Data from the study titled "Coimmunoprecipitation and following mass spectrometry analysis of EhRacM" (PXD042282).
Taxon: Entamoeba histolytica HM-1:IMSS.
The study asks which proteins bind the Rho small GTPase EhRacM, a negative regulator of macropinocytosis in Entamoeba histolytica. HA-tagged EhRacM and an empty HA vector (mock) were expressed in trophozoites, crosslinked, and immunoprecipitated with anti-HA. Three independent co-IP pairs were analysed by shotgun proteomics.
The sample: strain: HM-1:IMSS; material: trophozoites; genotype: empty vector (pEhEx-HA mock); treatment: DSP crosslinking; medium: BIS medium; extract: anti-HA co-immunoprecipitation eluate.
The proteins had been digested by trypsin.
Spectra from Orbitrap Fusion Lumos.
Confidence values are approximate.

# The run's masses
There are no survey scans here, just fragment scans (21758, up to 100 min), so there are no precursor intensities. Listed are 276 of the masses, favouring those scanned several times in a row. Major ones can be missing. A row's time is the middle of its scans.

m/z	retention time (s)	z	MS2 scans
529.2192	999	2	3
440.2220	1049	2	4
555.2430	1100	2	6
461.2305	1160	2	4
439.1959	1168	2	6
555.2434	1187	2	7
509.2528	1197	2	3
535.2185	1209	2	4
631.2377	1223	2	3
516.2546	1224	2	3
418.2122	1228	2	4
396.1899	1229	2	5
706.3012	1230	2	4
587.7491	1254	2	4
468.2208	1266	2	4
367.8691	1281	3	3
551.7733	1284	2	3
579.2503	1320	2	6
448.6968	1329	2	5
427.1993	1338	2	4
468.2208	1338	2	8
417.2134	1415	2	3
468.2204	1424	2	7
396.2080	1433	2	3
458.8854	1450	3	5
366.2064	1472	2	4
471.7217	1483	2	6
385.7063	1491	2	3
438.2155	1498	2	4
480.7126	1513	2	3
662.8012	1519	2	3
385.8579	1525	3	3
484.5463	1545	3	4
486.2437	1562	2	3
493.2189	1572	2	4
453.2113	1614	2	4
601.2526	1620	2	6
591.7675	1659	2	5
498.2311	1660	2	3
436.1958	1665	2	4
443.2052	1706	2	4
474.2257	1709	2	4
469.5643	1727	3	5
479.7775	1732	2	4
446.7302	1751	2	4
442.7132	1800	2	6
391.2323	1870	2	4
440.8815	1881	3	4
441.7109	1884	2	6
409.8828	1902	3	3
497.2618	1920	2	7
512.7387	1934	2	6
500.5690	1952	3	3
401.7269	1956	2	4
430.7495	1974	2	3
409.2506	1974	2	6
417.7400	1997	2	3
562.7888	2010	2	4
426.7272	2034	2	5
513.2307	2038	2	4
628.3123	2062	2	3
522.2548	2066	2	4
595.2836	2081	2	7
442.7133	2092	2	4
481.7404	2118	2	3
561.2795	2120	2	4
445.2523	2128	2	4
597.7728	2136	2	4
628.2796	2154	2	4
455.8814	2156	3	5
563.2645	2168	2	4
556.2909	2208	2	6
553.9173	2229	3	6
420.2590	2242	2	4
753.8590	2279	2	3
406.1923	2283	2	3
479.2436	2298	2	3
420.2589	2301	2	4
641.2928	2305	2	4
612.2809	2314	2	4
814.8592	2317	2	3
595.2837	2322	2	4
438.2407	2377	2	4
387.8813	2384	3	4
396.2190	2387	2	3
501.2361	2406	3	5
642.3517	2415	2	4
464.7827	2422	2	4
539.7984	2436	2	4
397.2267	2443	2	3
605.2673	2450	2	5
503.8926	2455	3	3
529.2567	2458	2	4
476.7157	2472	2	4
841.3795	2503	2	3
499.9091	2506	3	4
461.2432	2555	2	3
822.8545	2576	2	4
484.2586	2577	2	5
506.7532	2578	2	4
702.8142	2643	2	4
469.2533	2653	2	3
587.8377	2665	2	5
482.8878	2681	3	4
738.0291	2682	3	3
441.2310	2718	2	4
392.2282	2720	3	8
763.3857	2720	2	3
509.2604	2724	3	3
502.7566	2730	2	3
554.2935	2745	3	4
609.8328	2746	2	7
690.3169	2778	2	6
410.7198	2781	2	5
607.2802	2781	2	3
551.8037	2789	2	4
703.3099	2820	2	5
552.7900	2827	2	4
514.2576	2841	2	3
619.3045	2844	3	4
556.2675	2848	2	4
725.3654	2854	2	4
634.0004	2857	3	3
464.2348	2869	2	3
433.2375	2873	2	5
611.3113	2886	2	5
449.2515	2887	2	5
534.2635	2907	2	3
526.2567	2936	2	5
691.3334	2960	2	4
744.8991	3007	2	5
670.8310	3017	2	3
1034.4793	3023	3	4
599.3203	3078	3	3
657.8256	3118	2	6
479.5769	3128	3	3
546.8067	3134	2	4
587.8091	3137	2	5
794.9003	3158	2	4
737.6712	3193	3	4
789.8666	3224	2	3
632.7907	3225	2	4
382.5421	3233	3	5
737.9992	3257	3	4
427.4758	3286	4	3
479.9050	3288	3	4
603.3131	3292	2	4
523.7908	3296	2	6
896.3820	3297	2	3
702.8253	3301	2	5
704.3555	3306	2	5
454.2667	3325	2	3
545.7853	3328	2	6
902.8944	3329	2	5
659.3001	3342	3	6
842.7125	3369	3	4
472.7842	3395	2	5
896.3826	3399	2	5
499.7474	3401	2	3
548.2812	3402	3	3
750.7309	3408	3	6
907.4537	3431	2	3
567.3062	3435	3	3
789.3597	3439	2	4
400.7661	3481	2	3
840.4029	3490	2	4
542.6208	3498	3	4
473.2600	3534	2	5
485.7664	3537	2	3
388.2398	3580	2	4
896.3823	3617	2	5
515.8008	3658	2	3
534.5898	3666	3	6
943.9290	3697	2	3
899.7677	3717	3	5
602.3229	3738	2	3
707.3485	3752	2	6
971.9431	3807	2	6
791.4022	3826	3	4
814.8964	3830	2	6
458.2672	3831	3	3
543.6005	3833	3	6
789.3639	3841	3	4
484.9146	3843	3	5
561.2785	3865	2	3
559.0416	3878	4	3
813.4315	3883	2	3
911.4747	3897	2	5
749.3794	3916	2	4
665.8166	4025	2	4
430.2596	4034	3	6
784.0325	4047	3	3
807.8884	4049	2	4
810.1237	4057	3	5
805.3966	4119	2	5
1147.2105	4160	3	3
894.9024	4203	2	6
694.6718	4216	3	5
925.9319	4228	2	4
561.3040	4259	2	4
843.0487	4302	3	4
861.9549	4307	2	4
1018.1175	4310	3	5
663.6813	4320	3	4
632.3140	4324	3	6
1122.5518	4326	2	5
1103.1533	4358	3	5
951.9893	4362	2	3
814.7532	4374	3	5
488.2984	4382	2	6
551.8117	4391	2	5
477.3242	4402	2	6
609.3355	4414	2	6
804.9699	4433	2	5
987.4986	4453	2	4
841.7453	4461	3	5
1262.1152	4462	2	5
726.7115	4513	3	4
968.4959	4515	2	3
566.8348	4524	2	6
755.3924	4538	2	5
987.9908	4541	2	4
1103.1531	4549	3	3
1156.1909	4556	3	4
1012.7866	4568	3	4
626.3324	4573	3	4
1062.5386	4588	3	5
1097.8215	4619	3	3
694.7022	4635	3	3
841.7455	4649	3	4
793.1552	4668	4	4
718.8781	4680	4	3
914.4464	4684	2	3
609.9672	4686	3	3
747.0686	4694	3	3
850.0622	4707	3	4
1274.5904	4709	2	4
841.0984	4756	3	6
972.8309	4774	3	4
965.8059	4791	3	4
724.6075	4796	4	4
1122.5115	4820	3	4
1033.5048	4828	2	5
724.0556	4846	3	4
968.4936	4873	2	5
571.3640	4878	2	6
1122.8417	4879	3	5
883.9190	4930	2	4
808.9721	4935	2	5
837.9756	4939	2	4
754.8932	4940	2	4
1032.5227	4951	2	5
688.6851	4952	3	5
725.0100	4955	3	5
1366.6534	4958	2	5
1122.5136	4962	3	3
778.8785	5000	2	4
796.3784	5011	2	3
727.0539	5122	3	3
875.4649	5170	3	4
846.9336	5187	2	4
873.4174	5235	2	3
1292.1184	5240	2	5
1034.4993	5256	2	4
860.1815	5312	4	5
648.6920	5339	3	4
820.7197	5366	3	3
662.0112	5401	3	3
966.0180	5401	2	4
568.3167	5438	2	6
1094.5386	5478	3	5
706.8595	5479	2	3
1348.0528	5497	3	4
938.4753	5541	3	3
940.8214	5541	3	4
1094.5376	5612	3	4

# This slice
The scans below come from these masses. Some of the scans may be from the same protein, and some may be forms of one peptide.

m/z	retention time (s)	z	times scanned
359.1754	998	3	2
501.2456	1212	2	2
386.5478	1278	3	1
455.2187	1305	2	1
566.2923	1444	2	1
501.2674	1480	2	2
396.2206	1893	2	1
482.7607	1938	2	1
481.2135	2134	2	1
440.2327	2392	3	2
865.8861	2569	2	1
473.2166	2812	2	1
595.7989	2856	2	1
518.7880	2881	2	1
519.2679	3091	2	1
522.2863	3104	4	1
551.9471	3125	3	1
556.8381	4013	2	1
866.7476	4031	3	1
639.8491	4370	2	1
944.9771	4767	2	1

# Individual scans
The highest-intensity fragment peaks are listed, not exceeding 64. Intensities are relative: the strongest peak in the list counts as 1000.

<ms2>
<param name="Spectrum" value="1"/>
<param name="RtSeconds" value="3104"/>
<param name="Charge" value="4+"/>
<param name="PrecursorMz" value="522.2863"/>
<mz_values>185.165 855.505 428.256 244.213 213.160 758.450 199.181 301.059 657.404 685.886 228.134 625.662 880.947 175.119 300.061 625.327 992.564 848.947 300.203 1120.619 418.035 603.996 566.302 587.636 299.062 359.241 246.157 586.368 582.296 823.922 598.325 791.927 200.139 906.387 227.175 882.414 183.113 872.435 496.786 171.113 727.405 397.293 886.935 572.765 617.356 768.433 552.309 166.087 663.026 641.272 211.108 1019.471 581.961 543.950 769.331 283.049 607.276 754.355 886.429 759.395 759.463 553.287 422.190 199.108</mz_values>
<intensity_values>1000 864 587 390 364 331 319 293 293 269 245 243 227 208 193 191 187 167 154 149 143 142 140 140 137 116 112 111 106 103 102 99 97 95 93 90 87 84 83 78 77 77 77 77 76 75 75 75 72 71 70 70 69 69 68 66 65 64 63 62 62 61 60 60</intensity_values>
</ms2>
Fragment annotation: internal PT-CO = 171.11, y1 = 175.12, a2 = 185.17, internal PT = 199.11, internal LL-CO = 199.18, internal LN-CO = 200.14, b2 = 213.16, internal LL = 227.18, internal LN = 228.13, y2 = 246.16, y3 = 359.24, y8(2+) = 428.26, y9(2+) = 496.79, b5-NH3 = 552.31, y5 = 586.37, y15(3+) = 587.64, y11(2+) = 617.36, y16(3+) = 625.33, y16(3+) 13C = 625.66, y6 = 657.40, y17(3+) = 663.03, y12(2+) = 685.89, y7 = 758.45, y14-CH4SO(2+) = 791.93, y14(2+) = 823.92, y15-CH4SO(2+) = 848.95, y8 = 855.51, y15-NH3(2+) = 872.44, y15(2+) = 880.95, y9 = 992.56, y10 = 1120.62
Possible sequences: {"VLLNEM(ox)HIQHPTANLIAR": "99%"}

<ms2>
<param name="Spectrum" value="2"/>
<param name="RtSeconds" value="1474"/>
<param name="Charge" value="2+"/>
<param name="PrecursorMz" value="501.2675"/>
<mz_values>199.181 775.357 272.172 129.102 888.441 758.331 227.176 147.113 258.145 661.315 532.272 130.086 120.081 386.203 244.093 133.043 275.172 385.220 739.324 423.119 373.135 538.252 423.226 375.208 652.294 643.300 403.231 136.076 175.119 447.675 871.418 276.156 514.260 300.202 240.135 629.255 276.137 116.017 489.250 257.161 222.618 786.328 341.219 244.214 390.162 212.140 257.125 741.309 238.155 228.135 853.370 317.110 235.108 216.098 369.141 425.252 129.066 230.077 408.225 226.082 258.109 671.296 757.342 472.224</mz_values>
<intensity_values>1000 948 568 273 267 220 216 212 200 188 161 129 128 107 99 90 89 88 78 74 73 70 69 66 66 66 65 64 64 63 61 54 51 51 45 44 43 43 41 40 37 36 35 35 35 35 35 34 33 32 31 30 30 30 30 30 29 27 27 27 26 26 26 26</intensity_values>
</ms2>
Fragment annotation: y1-H2O = 129.10, y1-NH3 = 130.09, y1 = 147.11, a2 = 199.18, internal NE-CO = 216.10, internal NE-H2O = 226.08, b2 = 227.18, internal LN = 228.14, internal NE = 244.09, internal QQ = 257.13, y2-H2O = 257.16, internal EQ = 258.11, y2-NH3 = 258.15, y2 = 275.17, b3 = 341.22, internal NEE = 373.14, y3-H2O = 385.22, y3-NH3 = 386.20, y3 = 403.23, y4-H2O = 514.26, y4 = 532.27, y5-H2O = 643.30, y5 = 661.32, y6-H2O = 757.34, y6-NH3 = 758.33, y6 = 775.36, y7-NH3 = 871.42, y7 = 888.44
Possible sequences: {"LLNEEQQK": "99%"}
Probable second peptide in the scan: M(ox)KVNC(cam)NSNDFEK, charge 3, m/z 501.22; its peaks: b2 = 276.14, y2 = 276.16, b3 = 375.21, y3 = 423.23, b4 = 489.25, y4 = 538.25, y5 = 652.29, y6 = 739.32, y7 = 853.37

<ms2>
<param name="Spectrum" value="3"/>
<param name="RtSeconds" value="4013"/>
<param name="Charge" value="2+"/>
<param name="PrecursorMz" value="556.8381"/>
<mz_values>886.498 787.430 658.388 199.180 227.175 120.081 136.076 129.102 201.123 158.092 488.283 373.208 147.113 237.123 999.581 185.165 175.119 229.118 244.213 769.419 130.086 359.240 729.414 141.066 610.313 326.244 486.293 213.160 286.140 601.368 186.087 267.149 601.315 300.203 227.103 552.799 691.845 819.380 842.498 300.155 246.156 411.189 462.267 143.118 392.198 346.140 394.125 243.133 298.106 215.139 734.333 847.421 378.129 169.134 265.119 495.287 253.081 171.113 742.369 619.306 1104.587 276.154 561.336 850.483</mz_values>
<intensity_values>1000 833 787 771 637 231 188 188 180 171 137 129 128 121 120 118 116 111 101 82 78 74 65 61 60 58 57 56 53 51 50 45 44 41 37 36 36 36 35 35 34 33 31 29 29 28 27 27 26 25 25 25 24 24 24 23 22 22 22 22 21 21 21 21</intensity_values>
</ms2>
Fragment annotation: internal GI-CO = 143.12, y1-NH3 = 158.09, internal GI = 171.11, y1 = 175.12, internal LV-CO = 185.17, a2 = 199.18, internal VE-CO = 201.12, internal LV = 213.16, internal IE-CO = 215.14, b2 = 227.18, internal VE = 229.12, internal IE = 243.13, y2 = 246.16, internal VEG = 286.14, internal EGI = 300.16, b3 = 326.24, y3 = 359.24, y4 = 488.28, y5 = 601.37, y6 = 658.39, y7-H2O = 769.42, y7 = 787.43, y8 = 886.50, y9 = 999.58
Possible sequences: {"LLVEGIELAR": "99%"}
Probable second peptide in the scan: NATYDDFLKDLPEK, charge 3, m/z 556.94; its peaks: y1 = 147.11, b2 = 186.09, y2 = 276.15, y3 = 373.21, y4 = 486.29, y5 = 601.32, y6 = 729.41, y7 = 842.50, y9 = 1104.59

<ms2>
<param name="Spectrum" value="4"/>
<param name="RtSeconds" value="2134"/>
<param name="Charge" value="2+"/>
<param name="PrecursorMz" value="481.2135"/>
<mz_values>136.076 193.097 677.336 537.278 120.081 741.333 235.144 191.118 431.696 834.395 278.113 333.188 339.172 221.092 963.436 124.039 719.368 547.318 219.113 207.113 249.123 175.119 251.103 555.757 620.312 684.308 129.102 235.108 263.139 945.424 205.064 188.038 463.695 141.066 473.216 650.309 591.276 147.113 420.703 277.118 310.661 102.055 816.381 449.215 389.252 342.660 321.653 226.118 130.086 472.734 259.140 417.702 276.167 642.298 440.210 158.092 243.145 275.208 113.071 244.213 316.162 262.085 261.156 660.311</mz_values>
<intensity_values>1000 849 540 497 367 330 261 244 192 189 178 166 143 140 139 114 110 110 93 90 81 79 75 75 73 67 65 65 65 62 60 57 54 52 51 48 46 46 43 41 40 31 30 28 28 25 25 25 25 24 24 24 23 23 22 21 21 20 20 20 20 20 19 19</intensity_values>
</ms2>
Fragment annotation: Imm-F = 120.08, Imm-Y = 136.08, y1-NH3 = 158.09, y1 = 175.12, a2 = 193.10, internal GM(ox) = 205.06, b2 = 221.09, y2-NH3 = 259.14, internal GM(ox)G = 262.09, y2 = 276.17, b3 = 278.11, y6-CH4SO(2+) = 310.66, y3-NH3 = 316.16, y3 = 333.19, y6(2+) = 342.66, parent-CH4SO(2+) = 449.22, y5 = 537.28, y6-CH4SO = 620.31, y7-CH4SO = 677.34, y6 = 684.31, y7 = 741.33
Possible sequences: {"GYGM(ox)GFGTR": "99%"}
Probable second peptide in the scan: VYAFEDGDGTNKK, charge 3, m/z 481.90; its peaks: y1 = 147.11, b2 = 263.14, y2 = 275.21, y3 = 389.25, y5 = 547.32, y7 = 719.37, y8 = 834.40, y9 = 963.44

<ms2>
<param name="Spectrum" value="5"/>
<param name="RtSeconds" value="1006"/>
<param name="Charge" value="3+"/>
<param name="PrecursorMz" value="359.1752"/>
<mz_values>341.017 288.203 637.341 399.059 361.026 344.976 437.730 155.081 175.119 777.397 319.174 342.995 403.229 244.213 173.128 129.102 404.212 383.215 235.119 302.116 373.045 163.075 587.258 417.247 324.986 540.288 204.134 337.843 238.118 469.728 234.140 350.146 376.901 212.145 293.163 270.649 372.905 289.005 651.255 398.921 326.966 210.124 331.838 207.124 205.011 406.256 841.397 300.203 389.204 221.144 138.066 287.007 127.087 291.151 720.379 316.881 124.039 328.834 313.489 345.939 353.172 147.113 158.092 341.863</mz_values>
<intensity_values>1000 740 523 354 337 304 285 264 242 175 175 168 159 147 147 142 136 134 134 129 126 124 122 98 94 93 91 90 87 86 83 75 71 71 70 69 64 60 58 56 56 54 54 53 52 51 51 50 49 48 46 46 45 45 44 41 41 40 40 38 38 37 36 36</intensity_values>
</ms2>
Fragment annotation: y1-NH3 = 158.09, y1 = 175.12, a2 = 207.12, b2 = 235.12, y4(2+) = 270.65, y2 = 288.20, internal PGM(ox) = 302.12, y8(3+) = 313.49, y5(2+) = 319.17, parent-CH4SO(3+) = 337.84, internal PHD = 350.15, parent-H2O(3+) = 353.17, y3 = 403.23, y8-CH4SO(2+) = 437.73, y8(2+) = 469.73, y4 = 540.29, y5 = 637.34, internal PGM(ox)PHD = 651.26, y6-CH4SO = 720.38, y7-CH4SO = 777.40, y7 = 841.40
Possible sequences: {"HPGM(ox)PHDIR": "99%"}

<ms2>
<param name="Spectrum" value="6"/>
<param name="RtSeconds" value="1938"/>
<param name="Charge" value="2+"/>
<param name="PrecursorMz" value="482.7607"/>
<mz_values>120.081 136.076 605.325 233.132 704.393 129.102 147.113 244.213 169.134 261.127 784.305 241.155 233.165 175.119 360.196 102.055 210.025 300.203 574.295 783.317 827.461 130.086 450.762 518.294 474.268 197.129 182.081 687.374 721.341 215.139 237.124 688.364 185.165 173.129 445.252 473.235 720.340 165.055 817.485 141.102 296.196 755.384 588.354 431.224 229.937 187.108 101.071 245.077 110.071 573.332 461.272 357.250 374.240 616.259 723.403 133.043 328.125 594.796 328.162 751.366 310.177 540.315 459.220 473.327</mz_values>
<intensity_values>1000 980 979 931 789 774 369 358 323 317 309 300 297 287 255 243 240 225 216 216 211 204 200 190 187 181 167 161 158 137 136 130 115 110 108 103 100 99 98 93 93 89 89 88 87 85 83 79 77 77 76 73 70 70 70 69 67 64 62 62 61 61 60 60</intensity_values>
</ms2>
Fragment annotation: y1-H2O = 129.10, y1-NH3 = 130.09, y1 = 147.11, b2-CH4SO = 197.13, a2 = 233.13, b2 = 261.13, b3-CH4SO = 296.20, b3 = 360.20, y4 = 374.24, parent-CH4SO(2+) = 450.76, y5 = 461.27, y6 = 518.29, y7 = 605.33, y8-NH3 = 687.37, y8 = 704.39, y9 = 817.49
Possible sequences: {"M(ox)LVSGSGGIK": "99%"}

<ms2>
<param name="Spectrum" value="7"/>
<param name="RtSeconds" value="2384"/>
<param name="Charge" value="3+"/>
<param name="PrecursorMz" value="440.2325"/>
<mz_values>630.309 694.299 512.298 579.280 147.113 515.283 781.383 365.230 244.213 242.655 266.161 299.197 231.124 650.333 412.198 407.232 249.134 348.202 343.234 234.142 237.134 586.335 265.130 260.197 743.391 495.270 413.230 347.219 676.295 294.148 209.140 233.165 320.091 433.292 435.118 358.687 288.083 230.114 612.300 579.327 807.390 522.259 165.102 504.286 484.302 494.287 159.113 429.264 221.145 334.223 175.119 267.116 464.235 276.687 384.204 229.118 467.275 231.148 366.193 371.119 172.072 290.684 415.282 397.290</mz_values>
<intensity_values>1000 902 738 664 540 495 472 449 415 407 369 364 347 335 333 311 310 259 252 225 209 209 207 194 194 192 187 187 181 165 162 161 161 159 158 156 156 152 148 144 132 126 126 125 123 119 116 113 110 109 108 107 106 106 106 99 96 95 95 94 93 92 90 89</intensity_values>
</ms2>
Fragment annotation: y1 = 147.11, b2-NH3 = 249.13, y2 = 260.20, b2 = 266.16, internal DGD = 288.08, internal GDM(ox) = 320.09, y3-CH4SO = 343.23, b3-H2O = 347.22, b3-NH3 = 348.20, b3 = 365.23, internal HVF = 384.20, y3 = 407.23, internal DGDM(ox) = 435.12, a4 = 484.30, b4-H2O = 494.29, b4-NH3 = 495.27, b4 = 512.30, y5-CH4SO = 515.28, y4 = 522.26, y5 = 579.28, y6-CH4SO = 630.31, y6-H2O = 676.30, y7-CH4SO = 743.39, y7 = 807.39
Possible sequences: {"KHVFLDGDM(ox)LK": "99%"}

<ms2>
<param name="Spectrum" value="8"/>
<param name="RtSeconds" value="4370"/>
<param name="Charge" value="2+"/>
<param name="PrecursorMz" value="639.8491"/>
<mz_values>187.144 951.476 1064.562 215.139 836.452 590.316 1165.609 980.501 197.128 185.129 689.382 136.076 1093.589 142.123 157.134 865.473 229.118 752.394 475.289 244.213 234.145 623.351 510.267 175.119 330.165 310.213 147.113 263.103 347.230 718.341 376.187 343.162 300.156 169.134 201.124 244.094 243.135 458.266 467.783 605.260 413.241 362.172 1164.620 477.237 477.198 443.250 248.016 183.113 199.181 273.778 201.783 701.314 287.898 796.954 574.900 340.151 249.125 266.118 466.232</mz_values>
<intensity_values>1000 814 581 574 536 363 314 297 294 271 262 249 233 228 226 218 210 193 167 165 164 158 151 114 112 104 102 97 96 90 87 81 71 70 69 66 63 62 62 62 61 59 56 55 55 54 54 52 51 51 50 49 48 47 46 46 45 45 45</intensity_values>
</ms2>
Fragment annotation: y1 = 147.11, internal LS-H2O = 183.11, a2 = 187.14, b2-H2O = 197.13, internal LS = 201.12, b2 = 215.14, internal ID = 229.12, y2 = 234.15, internal DQ = 244.09, internal DF = 263.10, b3-H2O = 310.21, internal TID = 330.17, internal VDQ = 343.16, y3 = 347.23, internal DFV = 362.17, internal IDF = 376.19, b4 = 443.25, y4-NH3 = 458.27, y4 = 475.29, internal DFVD = 477.20, internal TIDF = 477.24, b5 = 590.32, b6 = 689.38, y7 = 836.45, y8 = 951.48, y9 = 1064.56, y10 = 1165.61
Possible sequences: {"ITIDFVDQLSK": "99%"}

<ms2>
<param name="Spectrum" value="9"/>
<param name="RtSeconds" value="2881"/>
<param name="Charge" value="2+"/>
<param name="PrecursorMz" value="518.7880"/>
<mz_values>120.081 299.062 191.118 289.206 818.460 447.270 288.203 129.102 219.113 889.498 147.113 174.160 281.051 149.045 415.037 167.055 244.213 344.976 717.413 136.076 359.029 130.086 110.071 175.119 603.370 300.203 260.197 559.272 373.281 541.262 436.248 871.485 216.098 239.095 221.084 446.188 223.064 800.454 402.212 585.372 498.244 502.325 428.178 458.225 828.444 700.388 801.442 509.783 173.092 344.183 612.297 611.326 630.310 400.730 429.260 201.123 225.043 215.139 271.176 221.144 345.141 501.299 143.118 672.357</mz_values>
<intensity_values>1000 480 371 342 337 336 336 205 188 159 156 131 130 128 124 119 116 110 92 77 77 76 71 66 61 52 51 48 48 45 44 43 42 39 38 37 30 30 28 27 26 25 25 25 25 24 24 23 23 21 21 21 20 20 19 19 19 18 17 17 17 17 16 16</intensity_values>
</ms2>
Fragment annotation: Imm-F = 120.08, y1-H2O = 129.10, y1-NH3 = 130.09, y1 = 147.11, internal AT = 173.09, a2 = 191.12, internal TN = 216.10, b2 = 219.11, y2 = 260.20, internal TEL = 344.18, internal NTE = 345.14, y3 = 373.28, y7-H2O(2+) = 400.73, y8-H2O(2+) = 436.25, internal TNTE = 446.19, internal NTEL = 458.23, y4 = 502.33, parent-H2O(2+) = 509.78, y5 = 603.37, y6-NH3 = 700.39, y6 = 717.41, y7-H2O = 800.45, y7-NH3 = 801.44, y7 = 818.46, y8-H2O = 871.49, y8 = 889.50
Possible sequences: {"FATNTELIK": "99%"}

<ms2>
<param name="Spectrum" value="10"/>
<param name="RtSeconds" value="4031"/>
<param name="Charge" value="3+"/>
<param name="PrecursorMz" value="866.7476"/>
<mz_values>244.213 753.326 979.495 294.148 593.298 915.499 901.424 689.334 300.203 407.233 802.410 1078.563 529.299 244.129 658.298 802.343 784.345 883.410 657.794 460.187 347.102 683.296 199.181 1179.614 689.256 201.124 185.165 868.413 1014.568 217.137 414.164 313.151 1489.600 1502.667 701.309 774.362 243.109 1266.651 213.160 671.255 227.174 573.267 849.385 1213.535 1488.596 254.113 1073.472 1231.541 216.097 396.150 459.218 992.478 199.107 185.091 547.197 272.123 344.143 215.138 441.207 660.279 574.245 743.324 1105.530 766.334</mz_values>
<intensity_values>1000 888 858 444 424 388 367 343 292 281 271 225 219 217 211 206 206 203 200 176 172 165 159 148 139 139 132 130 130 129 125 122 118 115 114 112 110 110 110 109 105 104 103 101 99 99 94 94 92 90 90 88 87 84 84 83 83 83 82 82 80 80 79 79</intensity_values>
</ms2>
Fragment annotation: internal IV-CO = 185.17, internal LL-CO = 199.18, internal TV = 201.12, internal IV = 213.16, internal SQ = 216.10, internal LL = 227.17, b3 = 244.13, internal VGD = 272.12, y2 = 294.15, b4-H2O = 313.15, internal DDI = 344.14, internal C(cam)GE = 347.10, y3 = 407.23, b5-H2O = 441.21, b5 = 459.22, internal LC(cam)GE = 460.19, y5-CH4SO = 529.30, b6 = 574.25, y5 = 593.30, b7-H2O = 671.26, y6 = 753.33, b8-H2O = 784.35, y7-CH4SO = 802.41, y7-NH3 = 849.39, b9-H2O = 883.41, b9 = 901.42, y8-CH4SO = 915.50, y8 = 979.50, y9-CH4SO = 1014.57, b11 = 1073.47, y9 = 1078.56, y10 = 1179.61, b13-H2O = 1213.54, b13 = 1231.54, y11 = 1266.65, b16-H2O = 1502.67
Possible sequences: {"AATSQDDIVGDGTTSTVLLC(cam)GEIM(ox)K": "99%"}

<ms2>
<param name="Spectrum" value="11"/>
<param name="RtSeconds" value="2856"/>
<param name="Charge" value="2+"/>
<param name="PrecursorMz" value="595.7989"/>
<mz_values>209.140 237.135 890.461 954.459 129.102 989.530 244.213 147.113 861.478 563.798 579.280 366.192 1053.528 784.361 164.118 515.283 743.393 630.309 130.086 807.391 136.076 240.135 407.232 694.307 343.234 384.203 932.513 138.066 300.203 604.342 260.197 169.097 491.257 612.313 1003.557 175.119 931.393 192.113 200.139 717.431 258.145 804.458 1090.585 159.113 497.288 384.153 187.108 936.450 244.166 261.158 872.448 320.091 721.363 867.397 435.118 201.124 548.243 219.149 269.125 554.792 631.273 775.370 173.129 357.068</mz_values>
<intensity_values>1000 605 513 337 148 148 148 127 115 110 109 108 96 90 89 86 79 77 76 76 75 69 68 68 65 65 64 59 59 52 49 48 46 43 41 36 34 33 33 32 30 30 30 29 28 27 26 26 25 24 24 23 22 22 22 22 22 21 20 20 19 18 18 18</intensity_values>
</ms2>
Compared with scan 7, this peptide measures about 128.09 Da lighter. The peaks in common include that scan's y1, y2, y3, y5 and y7. Moved by the same mass: that scan's b3 to 237.14 (b2 here), b4 to 384.20 (b3 here).
Fragment annotation: y1-H2O = 129.10, y1-NH3 = 130.09, y1 = 147.11, a2 = 209.14, b2 = 237.14, y2 = 260.20, internal FL = 261.16, internal GDM(ox) = 320.09, y3-CH4SO = 343.23, b3-H2O = 366.19, b3 = 384.20, y3 = 407.23, internal DGDM(ox) = 435.12, b4 = 497.29, y5-CH4SO = 515.28, parent-CH4SO(2+) = 563.80, y5 = 579.28, b5 = 612.31, y6-CH4SO = 630.31, y6 = 694.31, y7-CH4SO = 743.39, b7 = 784.36, y7 = 807.39, b8-CH4SO = 867.40, y8-CH4SO = 890.46, b8 = 931.39, y8-H2O = 936.45, y8 = 954.46, y9-CH4SO = 989.53, y9 = 1053.53
Possible sequences: {"HVFLDGDM(ox)LK": "99%"}
Probable second peptide in the scan: VSAAGSLLSQTR, charge 2, m/z 595.33; its peaks: y1 = 175.12, b2 = 187.11, b3 = 258.15, y4 = 491.26, y5 = 604.34, y7 = 804.46, y8 = 861.48, y9 = 932.51, y10 = 1003.56, y11 = 1090.59

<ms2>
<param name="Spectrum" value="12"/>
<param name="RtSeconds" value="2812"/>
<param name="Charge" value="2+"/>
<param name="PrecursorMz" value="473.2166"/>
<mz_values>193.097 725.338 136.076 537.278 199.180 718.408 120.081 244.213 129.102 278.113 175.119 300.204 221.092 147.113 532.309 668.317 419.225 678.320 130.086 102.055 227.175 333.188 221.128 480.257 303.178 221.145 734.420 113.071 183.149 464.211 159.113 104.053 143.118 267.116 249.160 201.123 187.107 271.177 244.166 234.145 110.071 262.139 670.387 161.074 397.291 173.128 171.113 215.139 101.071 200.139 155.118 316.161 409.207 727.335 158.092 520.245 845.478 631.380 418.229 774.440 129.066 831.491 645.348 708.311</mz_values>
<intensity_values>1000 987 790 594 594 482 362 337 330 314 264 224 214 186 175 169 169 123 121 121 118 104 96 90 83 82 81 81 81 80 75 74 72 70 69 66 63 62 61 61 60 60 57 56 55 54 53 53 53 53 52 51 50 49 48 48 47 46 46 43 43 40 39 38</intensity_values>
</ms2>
Against scan 4, this peptide measures about 15.99 Da lighter. Recurring here: that scan's b2, b3, y1, y3 and y5. Shifted by that mass: scan 4's y6 to 668.32, y7 to 725.34.
Fragment annotation: Imm-M = 104.05, Imm-F = 120.08, Imm-Y = 136.08, y1-NH3 = 158.09, y1 = 175.12, a2 = 193.10, b2 = 221.09, b3 = 278.11, y3-NH3 = 316.16, y3 = 333.19, parent-H2O(2+) = 464.21, y4 = 480.26, y5 = 537.28, y6 = 668.32, y7-NH3 = 708.31, y7 = 725.34
Possible sequences: {"GYGMGFGTR": "99%"}

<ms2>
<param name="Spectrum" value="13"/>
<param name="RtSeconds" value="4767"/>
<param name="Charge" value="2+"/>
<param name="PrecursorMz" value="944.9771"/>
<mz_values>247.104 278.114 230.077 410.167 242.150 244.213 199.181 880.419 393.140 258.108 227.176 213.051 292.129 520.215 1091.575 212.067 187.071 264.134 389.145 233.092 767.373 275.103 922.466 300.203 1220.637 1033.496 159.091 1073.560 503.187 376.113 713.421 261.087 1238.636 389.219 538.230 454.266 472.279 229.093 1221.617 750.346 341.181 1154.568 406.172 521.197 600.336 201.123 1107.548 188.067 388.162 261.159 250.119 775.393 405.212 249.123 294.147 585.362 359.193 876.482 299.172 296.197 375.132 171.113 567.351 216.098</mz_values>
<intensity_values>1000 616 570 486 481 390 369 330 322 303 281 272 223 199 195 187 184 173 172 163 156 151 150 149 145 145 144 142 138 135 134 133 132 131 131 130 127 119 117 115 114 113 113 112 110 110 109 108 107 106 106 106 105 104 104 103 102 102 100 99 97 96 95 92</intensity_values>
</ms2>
Fragment annotation: a2 = 199.18, b2 = 227.18, y2-H2O = 229.09, y2-NH3 = 230.08, y2 = 247.10, b3-H2O = 296.20, internal GLQ = 299.17, internal LSTG = 359.19, internal FLQ = 389.22, y3-NH3 = 393.14, internal LQY = 405.21, internal QYN = 406.17, y3 = 410.17, b5-H2O = 454.27, b5 = 472.28, y4-H2O = 520.22, y4-NH3 = 521.20, y4 = 538.23, b6-H2O = 567.35, b6 = 585.36, b7 = 713.42, b8 = 876.48, b10-H2O = 1073.56, b10 = 1091.58, b11-H2O = 1220.64, b11-NH3 = 1221.62, b11 = 1238.64
Possible sequences: {"LLSTGLQYNTFLQYNN": "99%"}

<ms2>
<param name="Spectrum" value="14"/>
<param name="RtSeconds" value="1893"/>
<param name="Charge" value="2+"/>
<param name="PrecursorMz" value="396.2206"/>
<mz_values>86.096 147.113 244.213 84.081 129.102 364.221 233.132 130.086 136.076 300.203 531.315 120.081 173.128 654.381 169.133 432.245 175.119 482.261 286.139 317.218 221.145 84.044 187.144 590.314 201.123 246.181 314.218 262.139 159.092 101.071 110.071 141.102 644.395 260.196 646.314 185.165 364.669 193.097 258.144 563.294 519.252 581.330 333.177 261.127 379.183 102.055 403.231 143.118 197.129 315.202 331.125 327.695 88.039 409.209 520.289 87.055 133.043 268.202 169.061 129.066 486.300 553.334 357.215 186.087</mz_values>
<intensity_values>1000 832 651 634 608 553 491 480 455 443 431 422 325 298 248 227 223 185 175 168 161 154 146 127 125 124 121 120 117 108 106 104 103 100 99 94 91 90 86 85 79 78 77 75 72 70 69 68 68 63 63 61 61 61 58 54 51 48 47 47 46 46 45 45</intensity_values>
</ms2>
Fragment annotation: Imm-K-NH3 = 84.08, Imm-L/I = 86.10, Imm-D = 88.04, y1-H2O = 129.10, y1-NH3 = 130.09, y1 = 147.11, b2-CH4SO = 197.13, a2 = 233.13, y2 = 246.18, b2 = 261.13, internal VDA = 286.14, y3 = 317.22, parent-CH4SO(2+) = 364.22, y4 = 432.25, b5-CH4SO = 482.26, y5 = 531.32, b6-CH4SO = 581.33, y6 = 644.40
Possible sequences: {"M(ox)IVDAVK": "99%"}

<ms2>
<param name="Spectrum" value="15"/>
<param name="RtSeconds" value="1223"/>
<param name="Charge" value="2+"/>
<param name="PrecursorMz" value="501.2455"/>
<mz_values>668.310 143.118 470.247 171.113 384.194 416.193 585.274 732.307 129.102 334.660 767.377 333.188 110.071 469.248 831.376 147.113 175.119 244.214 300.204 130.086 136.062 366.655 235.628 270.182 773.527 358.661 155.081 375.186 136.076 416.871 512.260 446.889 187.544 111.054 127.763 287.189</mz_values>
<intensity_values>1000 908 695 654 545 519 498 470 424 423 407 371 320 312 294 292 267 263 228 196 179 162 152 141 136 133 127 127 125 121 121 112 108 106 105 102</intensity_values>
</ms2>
Fragment annotation: Imm-H = 110.07, a2 = 143.12, b2 = 171.11, y1 = 175.12, y4(2+) = 235.63, b3 = 270.18, y3 = 333.19, y6-CH4SO(2+) = 334.66, y6(2+) = 366.66, y7-CH4SO(2+) = 384.19, y7(2+) = 416.19, parent-CH4SO(2+) = 469.25, y4 = 470.25, y5 = 585.27, y6-CH4SO = 668.31, y6 = 732.31, y7-CH4SO = 767.38, y7 = 831.38
Possible sequences: {"GLVM(ox)DHGTR": "99%"}

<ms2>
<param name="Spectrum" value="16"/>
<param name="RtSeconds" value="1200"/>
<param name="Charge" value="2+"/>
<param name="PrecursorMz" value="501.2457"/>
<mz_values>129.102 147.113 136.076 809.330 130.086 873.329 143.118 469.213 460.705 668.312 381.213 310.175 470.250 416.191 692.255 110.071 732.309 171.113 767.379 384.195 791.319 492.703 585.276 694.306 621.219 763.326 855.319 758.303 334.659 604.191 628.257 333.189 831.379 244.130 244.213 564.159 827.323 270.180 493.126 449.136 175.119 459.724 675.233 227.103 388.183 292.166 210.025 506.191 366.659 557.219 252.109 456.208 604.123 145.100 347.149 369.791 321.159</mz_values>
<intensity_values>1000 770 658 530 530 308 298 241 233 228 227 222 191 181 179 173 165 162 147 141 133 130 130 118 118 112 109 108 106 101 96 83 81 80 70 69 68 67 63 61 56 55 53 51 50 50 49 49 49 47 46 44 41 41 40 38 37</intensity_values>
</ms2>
The same precursor as scan 15 and at about the same time. Shared peaks include that scan's y1, y3, y4, y5, y6, y6(2+), y7 and y7(2+).
Fragment annotation: Imm-H = 110.07, a2 = 143.12, b2 = 171.11, y1 = 175.12, b3 = 270.18, y3 = 333.19, y6-CH4SO(2+) = 334.66, y6(2+) = 366.66, y7-CH4SO(2+) = 384.20, y7(2+) = 416.19, y4 = 470.25, y5 = 585.28, y6-CH4SO = 668.31, y6 = 732.31, y7-CH4SO = 767.38, y7 = 831.38
Possible sequences: {"GLVM(ox)DHGTR": "99%"}

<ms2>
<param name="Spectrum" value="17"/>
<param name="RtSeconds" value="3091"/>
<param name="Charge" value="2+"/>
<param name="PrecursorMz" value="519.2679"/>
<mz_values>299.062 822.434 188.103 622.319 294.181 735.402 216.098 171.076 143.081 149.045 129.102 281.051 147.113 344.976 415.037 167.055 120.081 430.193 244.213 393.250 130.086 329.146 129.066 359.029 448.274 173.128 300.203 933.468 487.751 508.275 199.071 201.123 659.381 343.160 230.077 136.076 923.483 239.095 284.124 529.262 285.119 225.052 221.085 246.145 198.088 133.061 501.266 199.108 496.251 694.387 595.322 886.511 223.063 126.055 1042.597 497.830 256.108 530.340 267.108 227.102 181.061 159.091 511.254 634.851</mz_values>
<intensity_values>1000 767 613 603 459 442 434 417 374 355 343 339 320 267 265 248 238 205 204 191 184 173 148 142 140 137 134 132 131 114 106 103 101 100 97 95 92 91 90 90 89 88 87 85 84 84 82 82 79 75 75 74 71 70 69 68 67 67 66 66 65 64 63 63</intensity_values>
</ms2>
Fragment annotation: Imm-F = 120.08, y1-H2O = 129.10, y1-NH3 = 130.09, y1 = 147.11, a2 = 188.10, b2-H2O = 198.09, b2-NH3 = 199.07, b2 = 216.10, b3-H2O = 285.12, y2 = 294.18, internal NDV = 329.15, internal IND = 343.16, y3 = 393.25, internal SIND = 430.19, y4 = 508.28, y5 = 622.32, y6 = 735.40, y7 = 822.43, y8 = 923.48
Possible sequences: {"NTSINDVFK": "99%"}

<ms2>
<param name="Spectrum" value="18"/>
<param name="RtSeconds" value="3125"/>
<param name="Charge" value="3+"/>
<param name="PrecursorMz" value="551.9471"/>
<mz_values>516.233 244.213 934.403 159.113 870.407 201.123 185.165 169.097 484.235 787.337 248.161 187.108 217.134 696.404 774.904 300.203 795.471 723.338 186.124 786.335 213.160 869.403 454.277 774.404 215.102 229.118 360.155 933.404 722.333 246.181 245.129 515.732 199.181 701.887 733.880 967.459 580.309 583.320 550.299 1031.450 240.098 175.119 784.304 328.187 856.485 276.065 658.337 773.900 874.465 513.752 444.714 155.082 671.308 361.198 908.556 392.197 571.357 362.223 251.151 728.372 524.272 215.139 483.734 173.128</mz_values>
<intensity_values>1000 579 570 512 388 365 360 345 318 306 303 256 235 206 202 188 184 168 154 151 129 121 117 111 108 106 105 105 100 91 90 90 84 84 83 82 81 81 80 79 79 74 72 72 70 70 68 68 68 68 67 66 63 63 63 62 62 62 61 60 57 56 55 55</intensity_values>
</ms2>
Fragment annotation: y3(2+) = 159.11, a2 = 201.12, b2 = 229.12, y2 = 246.18, y4 = 454.28, y5 = 583.32, y6 = 696.40, y7 = 795.47, y8 = 908.56
Possible sequences: {"IDC(cam)NDQLVLEHAVK": "99%"}
Probable second peptide in the scan: APFDM(ox)FETK, charge 2, m/z 551.25; its peaks: b2 = 169.10, y2 = 248.16, y4 = 524.27, y5 = 671.31, y6 = 786.34, y7 = 933.40

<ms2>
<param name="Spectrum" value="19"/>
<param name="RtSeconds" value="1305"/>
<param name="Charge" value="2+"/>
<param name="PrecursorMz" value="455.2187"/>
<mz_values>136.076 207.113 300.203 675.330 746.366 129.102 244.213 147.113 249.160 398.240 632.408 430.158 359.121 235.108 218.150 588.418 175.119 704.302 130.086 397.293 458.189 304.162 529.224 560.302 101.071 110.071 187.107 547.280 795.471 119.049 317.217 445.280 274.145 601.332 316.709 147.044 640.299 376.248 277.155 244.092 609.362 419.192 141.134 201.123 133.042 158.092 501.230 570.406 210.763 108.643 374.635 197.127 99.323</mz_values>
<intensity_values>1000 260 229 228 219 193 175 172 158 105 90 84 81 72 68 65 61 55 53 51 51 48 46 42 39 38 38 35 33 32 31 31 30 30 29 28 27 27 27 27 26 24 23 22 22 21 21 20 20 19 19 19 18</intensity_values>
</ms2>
Fragment annotation: Imm-Q = 101.07, y1-H2O = 129.10, y1-NH3 = 130.09, Imm-Y = 136.08, y1 = 147.11, y2-NH3 = 201.12, a2 = 207.11, y2 = 218.15, b2 = 235.11, internal DQ = 244.09, y3 = 317.22, internal DDQ = 359.12, internal ADDQ = 430.16, y4 = 445.28, internal DDQV = 458.19, y5 = 560.30, y6 = 675.33, y7 = 746.37
Possible sequences: {"YADDQVAK": "99%"}

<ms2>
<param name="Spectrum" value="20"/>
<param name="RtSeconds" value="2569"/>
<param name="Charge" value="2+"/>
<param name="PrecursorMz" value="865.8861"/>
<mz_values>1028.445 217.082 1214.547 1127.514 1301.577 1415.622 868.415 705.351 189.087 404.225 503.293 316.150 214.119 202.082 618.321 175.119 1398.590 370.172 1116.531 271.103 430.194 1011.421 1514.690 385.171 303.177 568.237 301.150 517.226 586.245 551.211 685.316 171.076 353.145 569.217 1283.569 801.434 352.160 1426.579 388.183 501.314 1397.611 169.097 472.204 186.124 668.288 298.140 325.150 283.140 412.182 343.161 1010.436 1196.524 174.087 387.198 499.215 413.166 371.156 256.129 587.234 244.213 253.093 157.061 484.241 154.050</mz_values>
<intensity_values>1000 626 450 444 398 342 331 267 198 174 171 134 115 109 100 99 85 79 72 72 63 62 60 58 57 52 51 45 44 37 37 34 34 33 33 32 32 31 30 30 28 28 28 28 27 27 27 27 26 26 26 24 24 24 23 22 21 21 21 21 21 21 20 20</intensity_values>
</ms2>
Fragment annotation: internal NS-CO = 174.09, y1 = 175.12, internal VN-CO = 186.12, a2 = 189.09, internal NS = 202.08, internal VN = 214.12, b2 = 217.08, internal VNS-H2O = 283.14, b3-H2O = 298.14, internal VNS = 301.15, y2 = 303.18, b3 = 316.15, internal EVN-H2O = 325.15, internal EVN = 343.16, y3-NH3 = 387.20, internal VNSS = 388.18, y3 = 404.23, b4-H2O = 412.18, b4-NH3 = 413.17, b4 = 430.19, b5-H2O = 499.22, y4 = 503.29, b5 = 517.23, b6-H2O = 586.25, b6-NH3 = 587.23, y5 = 618.32, b7-H2O = 685.32, y6 = 705.35, y7 = 868.42, y8-H2O = 1010.44, y8-NH3 = 1011.42, y8 = 1028.45, y9 = 1127.51, y10 = 1214.55, y11-H2O = 1283.57, y11 = 1301.58, y12-H2O = 1397.61, y12-NH3 = 1398.59, y12 = 1415.62, y13 = 1514.69
Possible sequences: {"SEVNSSVC(cam)YSDVTQR": "99%"}

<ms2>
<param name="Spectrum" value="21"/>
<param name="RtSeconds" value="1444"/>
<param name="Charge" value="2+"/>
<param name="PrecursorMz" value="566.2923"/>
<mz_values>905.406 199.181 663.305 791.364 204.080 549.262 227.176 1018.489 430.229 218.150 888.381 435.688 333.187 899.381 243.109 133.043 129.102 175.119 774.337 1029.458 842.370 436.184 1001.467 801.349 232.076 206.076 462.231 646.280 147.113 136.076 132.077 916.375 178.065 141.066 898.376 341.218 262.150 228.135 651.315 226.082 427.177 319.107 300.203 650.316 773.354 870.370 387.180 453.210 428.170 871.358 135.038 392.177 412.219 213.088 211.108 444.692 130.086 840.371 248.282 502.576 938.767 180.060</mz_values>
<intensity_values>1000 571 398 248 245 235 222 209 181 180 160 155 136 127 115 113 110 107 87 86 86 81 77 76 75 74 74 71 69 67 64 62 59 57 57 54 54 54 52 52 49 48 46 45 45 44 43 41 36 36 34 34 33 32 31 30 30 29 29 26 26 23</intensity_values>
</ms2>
Fragment annotation: y1 = 175.12, a2 = 199.18, b2 = 227.18, internal LN = 228.14, internal NQ = 243.11, y2 = 262.15, y3 = 333.19, b3 = 341.22, y7-H2O(2+) = 387.18, y8-NH3(2+) = 444.69, y8(2+) = 453.21, y4 = 462.23, y5 = 549.26, y6-NH3 = 646.28, y6 = 663.31, y7-H2O = 773.35, y7-NH3 = 774.34, y7 = 791.36, y8-NH3 = 888.38, y8 = 905.41, y9-NH3 = 1001.47, y9 = 1018.49
Possible sequences: {"ILNQNSEASR": "99%"}

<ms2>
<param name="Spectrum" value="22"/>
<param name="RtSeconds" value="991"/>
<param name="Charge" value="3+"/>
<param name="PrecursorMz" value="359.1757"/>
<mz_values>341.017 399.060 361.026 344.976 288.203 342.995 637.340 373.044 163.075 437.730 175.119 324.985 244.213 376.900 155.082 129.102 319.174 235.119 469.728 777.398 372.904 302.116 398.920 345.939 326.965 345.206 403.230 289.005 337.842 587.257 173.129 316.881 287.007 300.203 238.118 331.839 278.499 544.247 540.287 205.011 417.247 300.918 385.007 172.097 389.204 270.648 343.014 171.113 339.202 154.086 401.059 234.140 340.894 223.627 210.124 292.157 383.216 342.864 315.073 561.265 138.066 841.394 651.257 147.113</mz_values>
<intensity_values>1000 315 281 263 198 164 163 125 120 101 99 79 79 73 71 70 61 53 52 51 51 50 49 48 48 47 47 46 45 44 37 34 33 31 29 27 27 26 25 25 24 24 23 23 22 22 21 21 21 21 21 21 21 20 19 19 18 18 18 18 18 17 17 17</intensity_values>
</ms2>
Same precursor as scan 5 and at about the same time. Shared peaks include that scan's y2, y3, y4, y4(2+), y5, y5(2+), y7 and y8(2+).
Fragment annotation: y1 = 175.12, b2 = 235.12, y4(2+) = 270.65, y2 = 288.20, y5(2+) = 319.17, parent-CH4SO(3+) = 337.84, y3 = 403.23, y8-CH4SO(2+) = 437.73, y8(2+) = 469.73, y4 = 540.29, y5 = 637.34, y7-CH4SO = 777.40, y7 = 841.39
Possible sequences: {"HPGM(ox)PHDIR": "99%"}

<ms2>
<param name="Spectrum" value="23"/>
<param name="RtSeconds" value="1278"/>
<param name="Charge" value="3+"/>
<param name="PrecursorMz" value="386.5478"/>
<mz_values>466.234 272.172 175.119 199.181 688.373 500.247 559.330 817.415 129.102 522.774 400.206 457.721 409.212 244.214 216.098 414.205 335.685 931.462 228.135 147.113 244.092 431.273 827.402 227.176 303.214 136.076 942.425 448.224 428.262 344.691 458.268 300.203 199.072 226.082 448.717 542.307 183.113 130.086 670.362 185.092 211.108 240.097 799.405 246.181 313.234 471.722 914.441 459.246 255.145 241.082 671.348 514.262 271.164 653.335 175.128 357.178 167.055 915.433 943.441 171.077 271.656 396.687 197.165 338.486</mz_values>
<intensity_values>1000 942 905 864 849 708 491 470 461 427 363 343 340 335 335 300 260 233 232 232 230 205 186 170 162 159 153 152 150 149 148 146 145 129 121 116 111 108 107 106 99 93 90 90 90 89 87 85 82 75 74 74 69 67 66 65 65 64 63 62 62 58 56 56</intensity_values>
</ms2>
Relative to scan 2, the neutral mass is about 156.10 Da heavier. The peaks in common include scan 2's b2. Moved by the same mass: scan 2's y1 to 303.21 (y2 here), y2 to 431.27 (y3 here), y3 to 559.33 (y4 here), y4 to 688.37 (y5 here), y5 to 817.42 (y6 here).
Fragment annotation: y1 = 175.12, a2 = 199.18, internal NE-CO = 216.10, internal NE-H2O = 226.08, b2 = 227.18, internal LN = 228.14, internal NE = 244.09, y4-NH3(2+) = 271.66, y2 = 303.21, y5-H2O(2+) = 335.69, y5(2+) = 344.69, internal LNE = 357.18, y6-H2O(2+) = 400.21, y6(2+) = 409.21, y3 = 431.27, y7-NH3(2+) = 457.72, y7(2+) = 466.23, y8-NH3(2+) = 514.26, y8(2+) = 522.77, y4-NH3 = 542.31, y4 = 559.33, y5-H2O = 670.36, y5-NH3 = 671.35, y5 = 688.37, y6-H2O = 799.41, y6 = 817.42, y7-NH3 = 914.44, y7 = 931.46
Possible sequences: {"LLNEEQQKR": "99%"}

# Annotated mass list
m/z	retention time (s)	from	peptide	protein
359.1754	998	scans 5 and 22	HPGM(ox)PHDIR	Chaperonin-containing TCP-1, zeta subunit, putative (C4LVW6)
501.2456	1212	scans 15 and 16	GLVM(ox)DHGTR	Chaperonin-containing TCP-1, zeta subunit, putative (C4LVW6)
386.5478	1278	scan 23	LLNEEQQKR	Cleavage and polyadenylation specificity factor subunit, putative (C4M386)
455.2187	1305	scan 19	YADDQVAK	Chaperonin-containing TCP-1, zeta subunit, putative (C4LVW6)
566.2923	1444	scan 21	ILNQNSEASR	Chaperonin-containing TCP-1, zeta subunit, putative (C4LVW6)
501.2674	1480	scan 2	LLNEEQQK	Cleavage and polyadenylation specificity factor subunit, putative (C4M386)
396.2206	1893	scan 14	M(ox)IVDAVK	Chaperonin-containing TCP-1, zeta subunit, putative (C4LVW6)
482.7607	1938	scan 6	M(ox)LVSGSGGIK	Chaperonin-containing TCP-1, zeta subunit, putative (C4LVW6)
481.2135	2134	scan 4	GYGM(ox)GFGTR	Cleavage and polyadenylation specificity factor subunit, putative (C4M386)
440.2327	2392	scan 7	KHVFLDGDM(ox)LK	Cleavage and polyadenylation specificity factor subunit, putative (C4M386)
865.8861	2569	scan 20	SEVNSSVC(cam)YSDVTQR	Chaperonin-containing TCP-1, zeta subunit, putative (C4LVW6)
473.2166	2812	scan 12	GYGMGFGTR	Cleavage and polyadenylation specificity factor subunit, putative (C4M386)
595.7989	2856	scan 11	HVFLDGDM(ox)LK	Cleavage and polyadenylation specificity factor subunit, putative (C4M386)
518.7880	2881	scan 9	FATNTELIK	Chaperonin-containing TCP-1, zeta subunit, putative (C4LVW6)
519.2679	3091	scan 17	NTSINDVFK	Cleavage and polyadenylation specificity factor subunit, putative (C4M386)
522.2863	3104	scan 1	VLLNEM(ox)HIQHPTANLIAR	Chaperonin-containing TCP-1, zeta subunit, putative (C4LVW6)
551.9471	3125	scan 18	IDC(cam)NDQLVLEHAVK	Chaperonin-containing TCP-1, zeta subunit, putative (C4LVW6)
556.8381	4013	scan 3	LLVEGIELAR	Chaperonin-containing TCP-1, zeta subunit, putative (C4LVW6)
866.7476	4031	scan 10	AATSQDDIVGDGTTSTVLLC(cam)GEIM(ox)K	Chaperonin-containing TCP-1, zeta subunit, putative (C4LVW6)
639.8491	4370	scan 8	ITIDFVDQLSK	Chaperonin-containing TCP-1, zeta subunit, putative (C4LVW6)
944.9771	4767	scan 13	LLSTGLQYNTFLQYNN	Cleavage and polyadenylation specificity factor subunit, putative (C4M386)

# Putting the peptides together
- Scans 1, 3, 5, 6, 8, 9, 10, 14, 15, 16, 18, 19, 20, 21 and 22: 13 peptides of Chaperonin-containing TCP-1, zeta subunit, putative (EHI_125800, C4LVW6). These scans cover residues 6-15, 46-55, 62-104, 118-127, 141-154, 161-178, 200-226, 242-256 and 266-273 of its 540 residues.
- Scans 2, 4, 7, 11, 12, 13, 17 and 23: 7 peptides of Cleavage and polyadenylation specificity factor subunit, putative (EHI_106110, C4M386). These scans cover residues 1090-1109, 1113-1121 and 1126-1150 of its 1150 residues.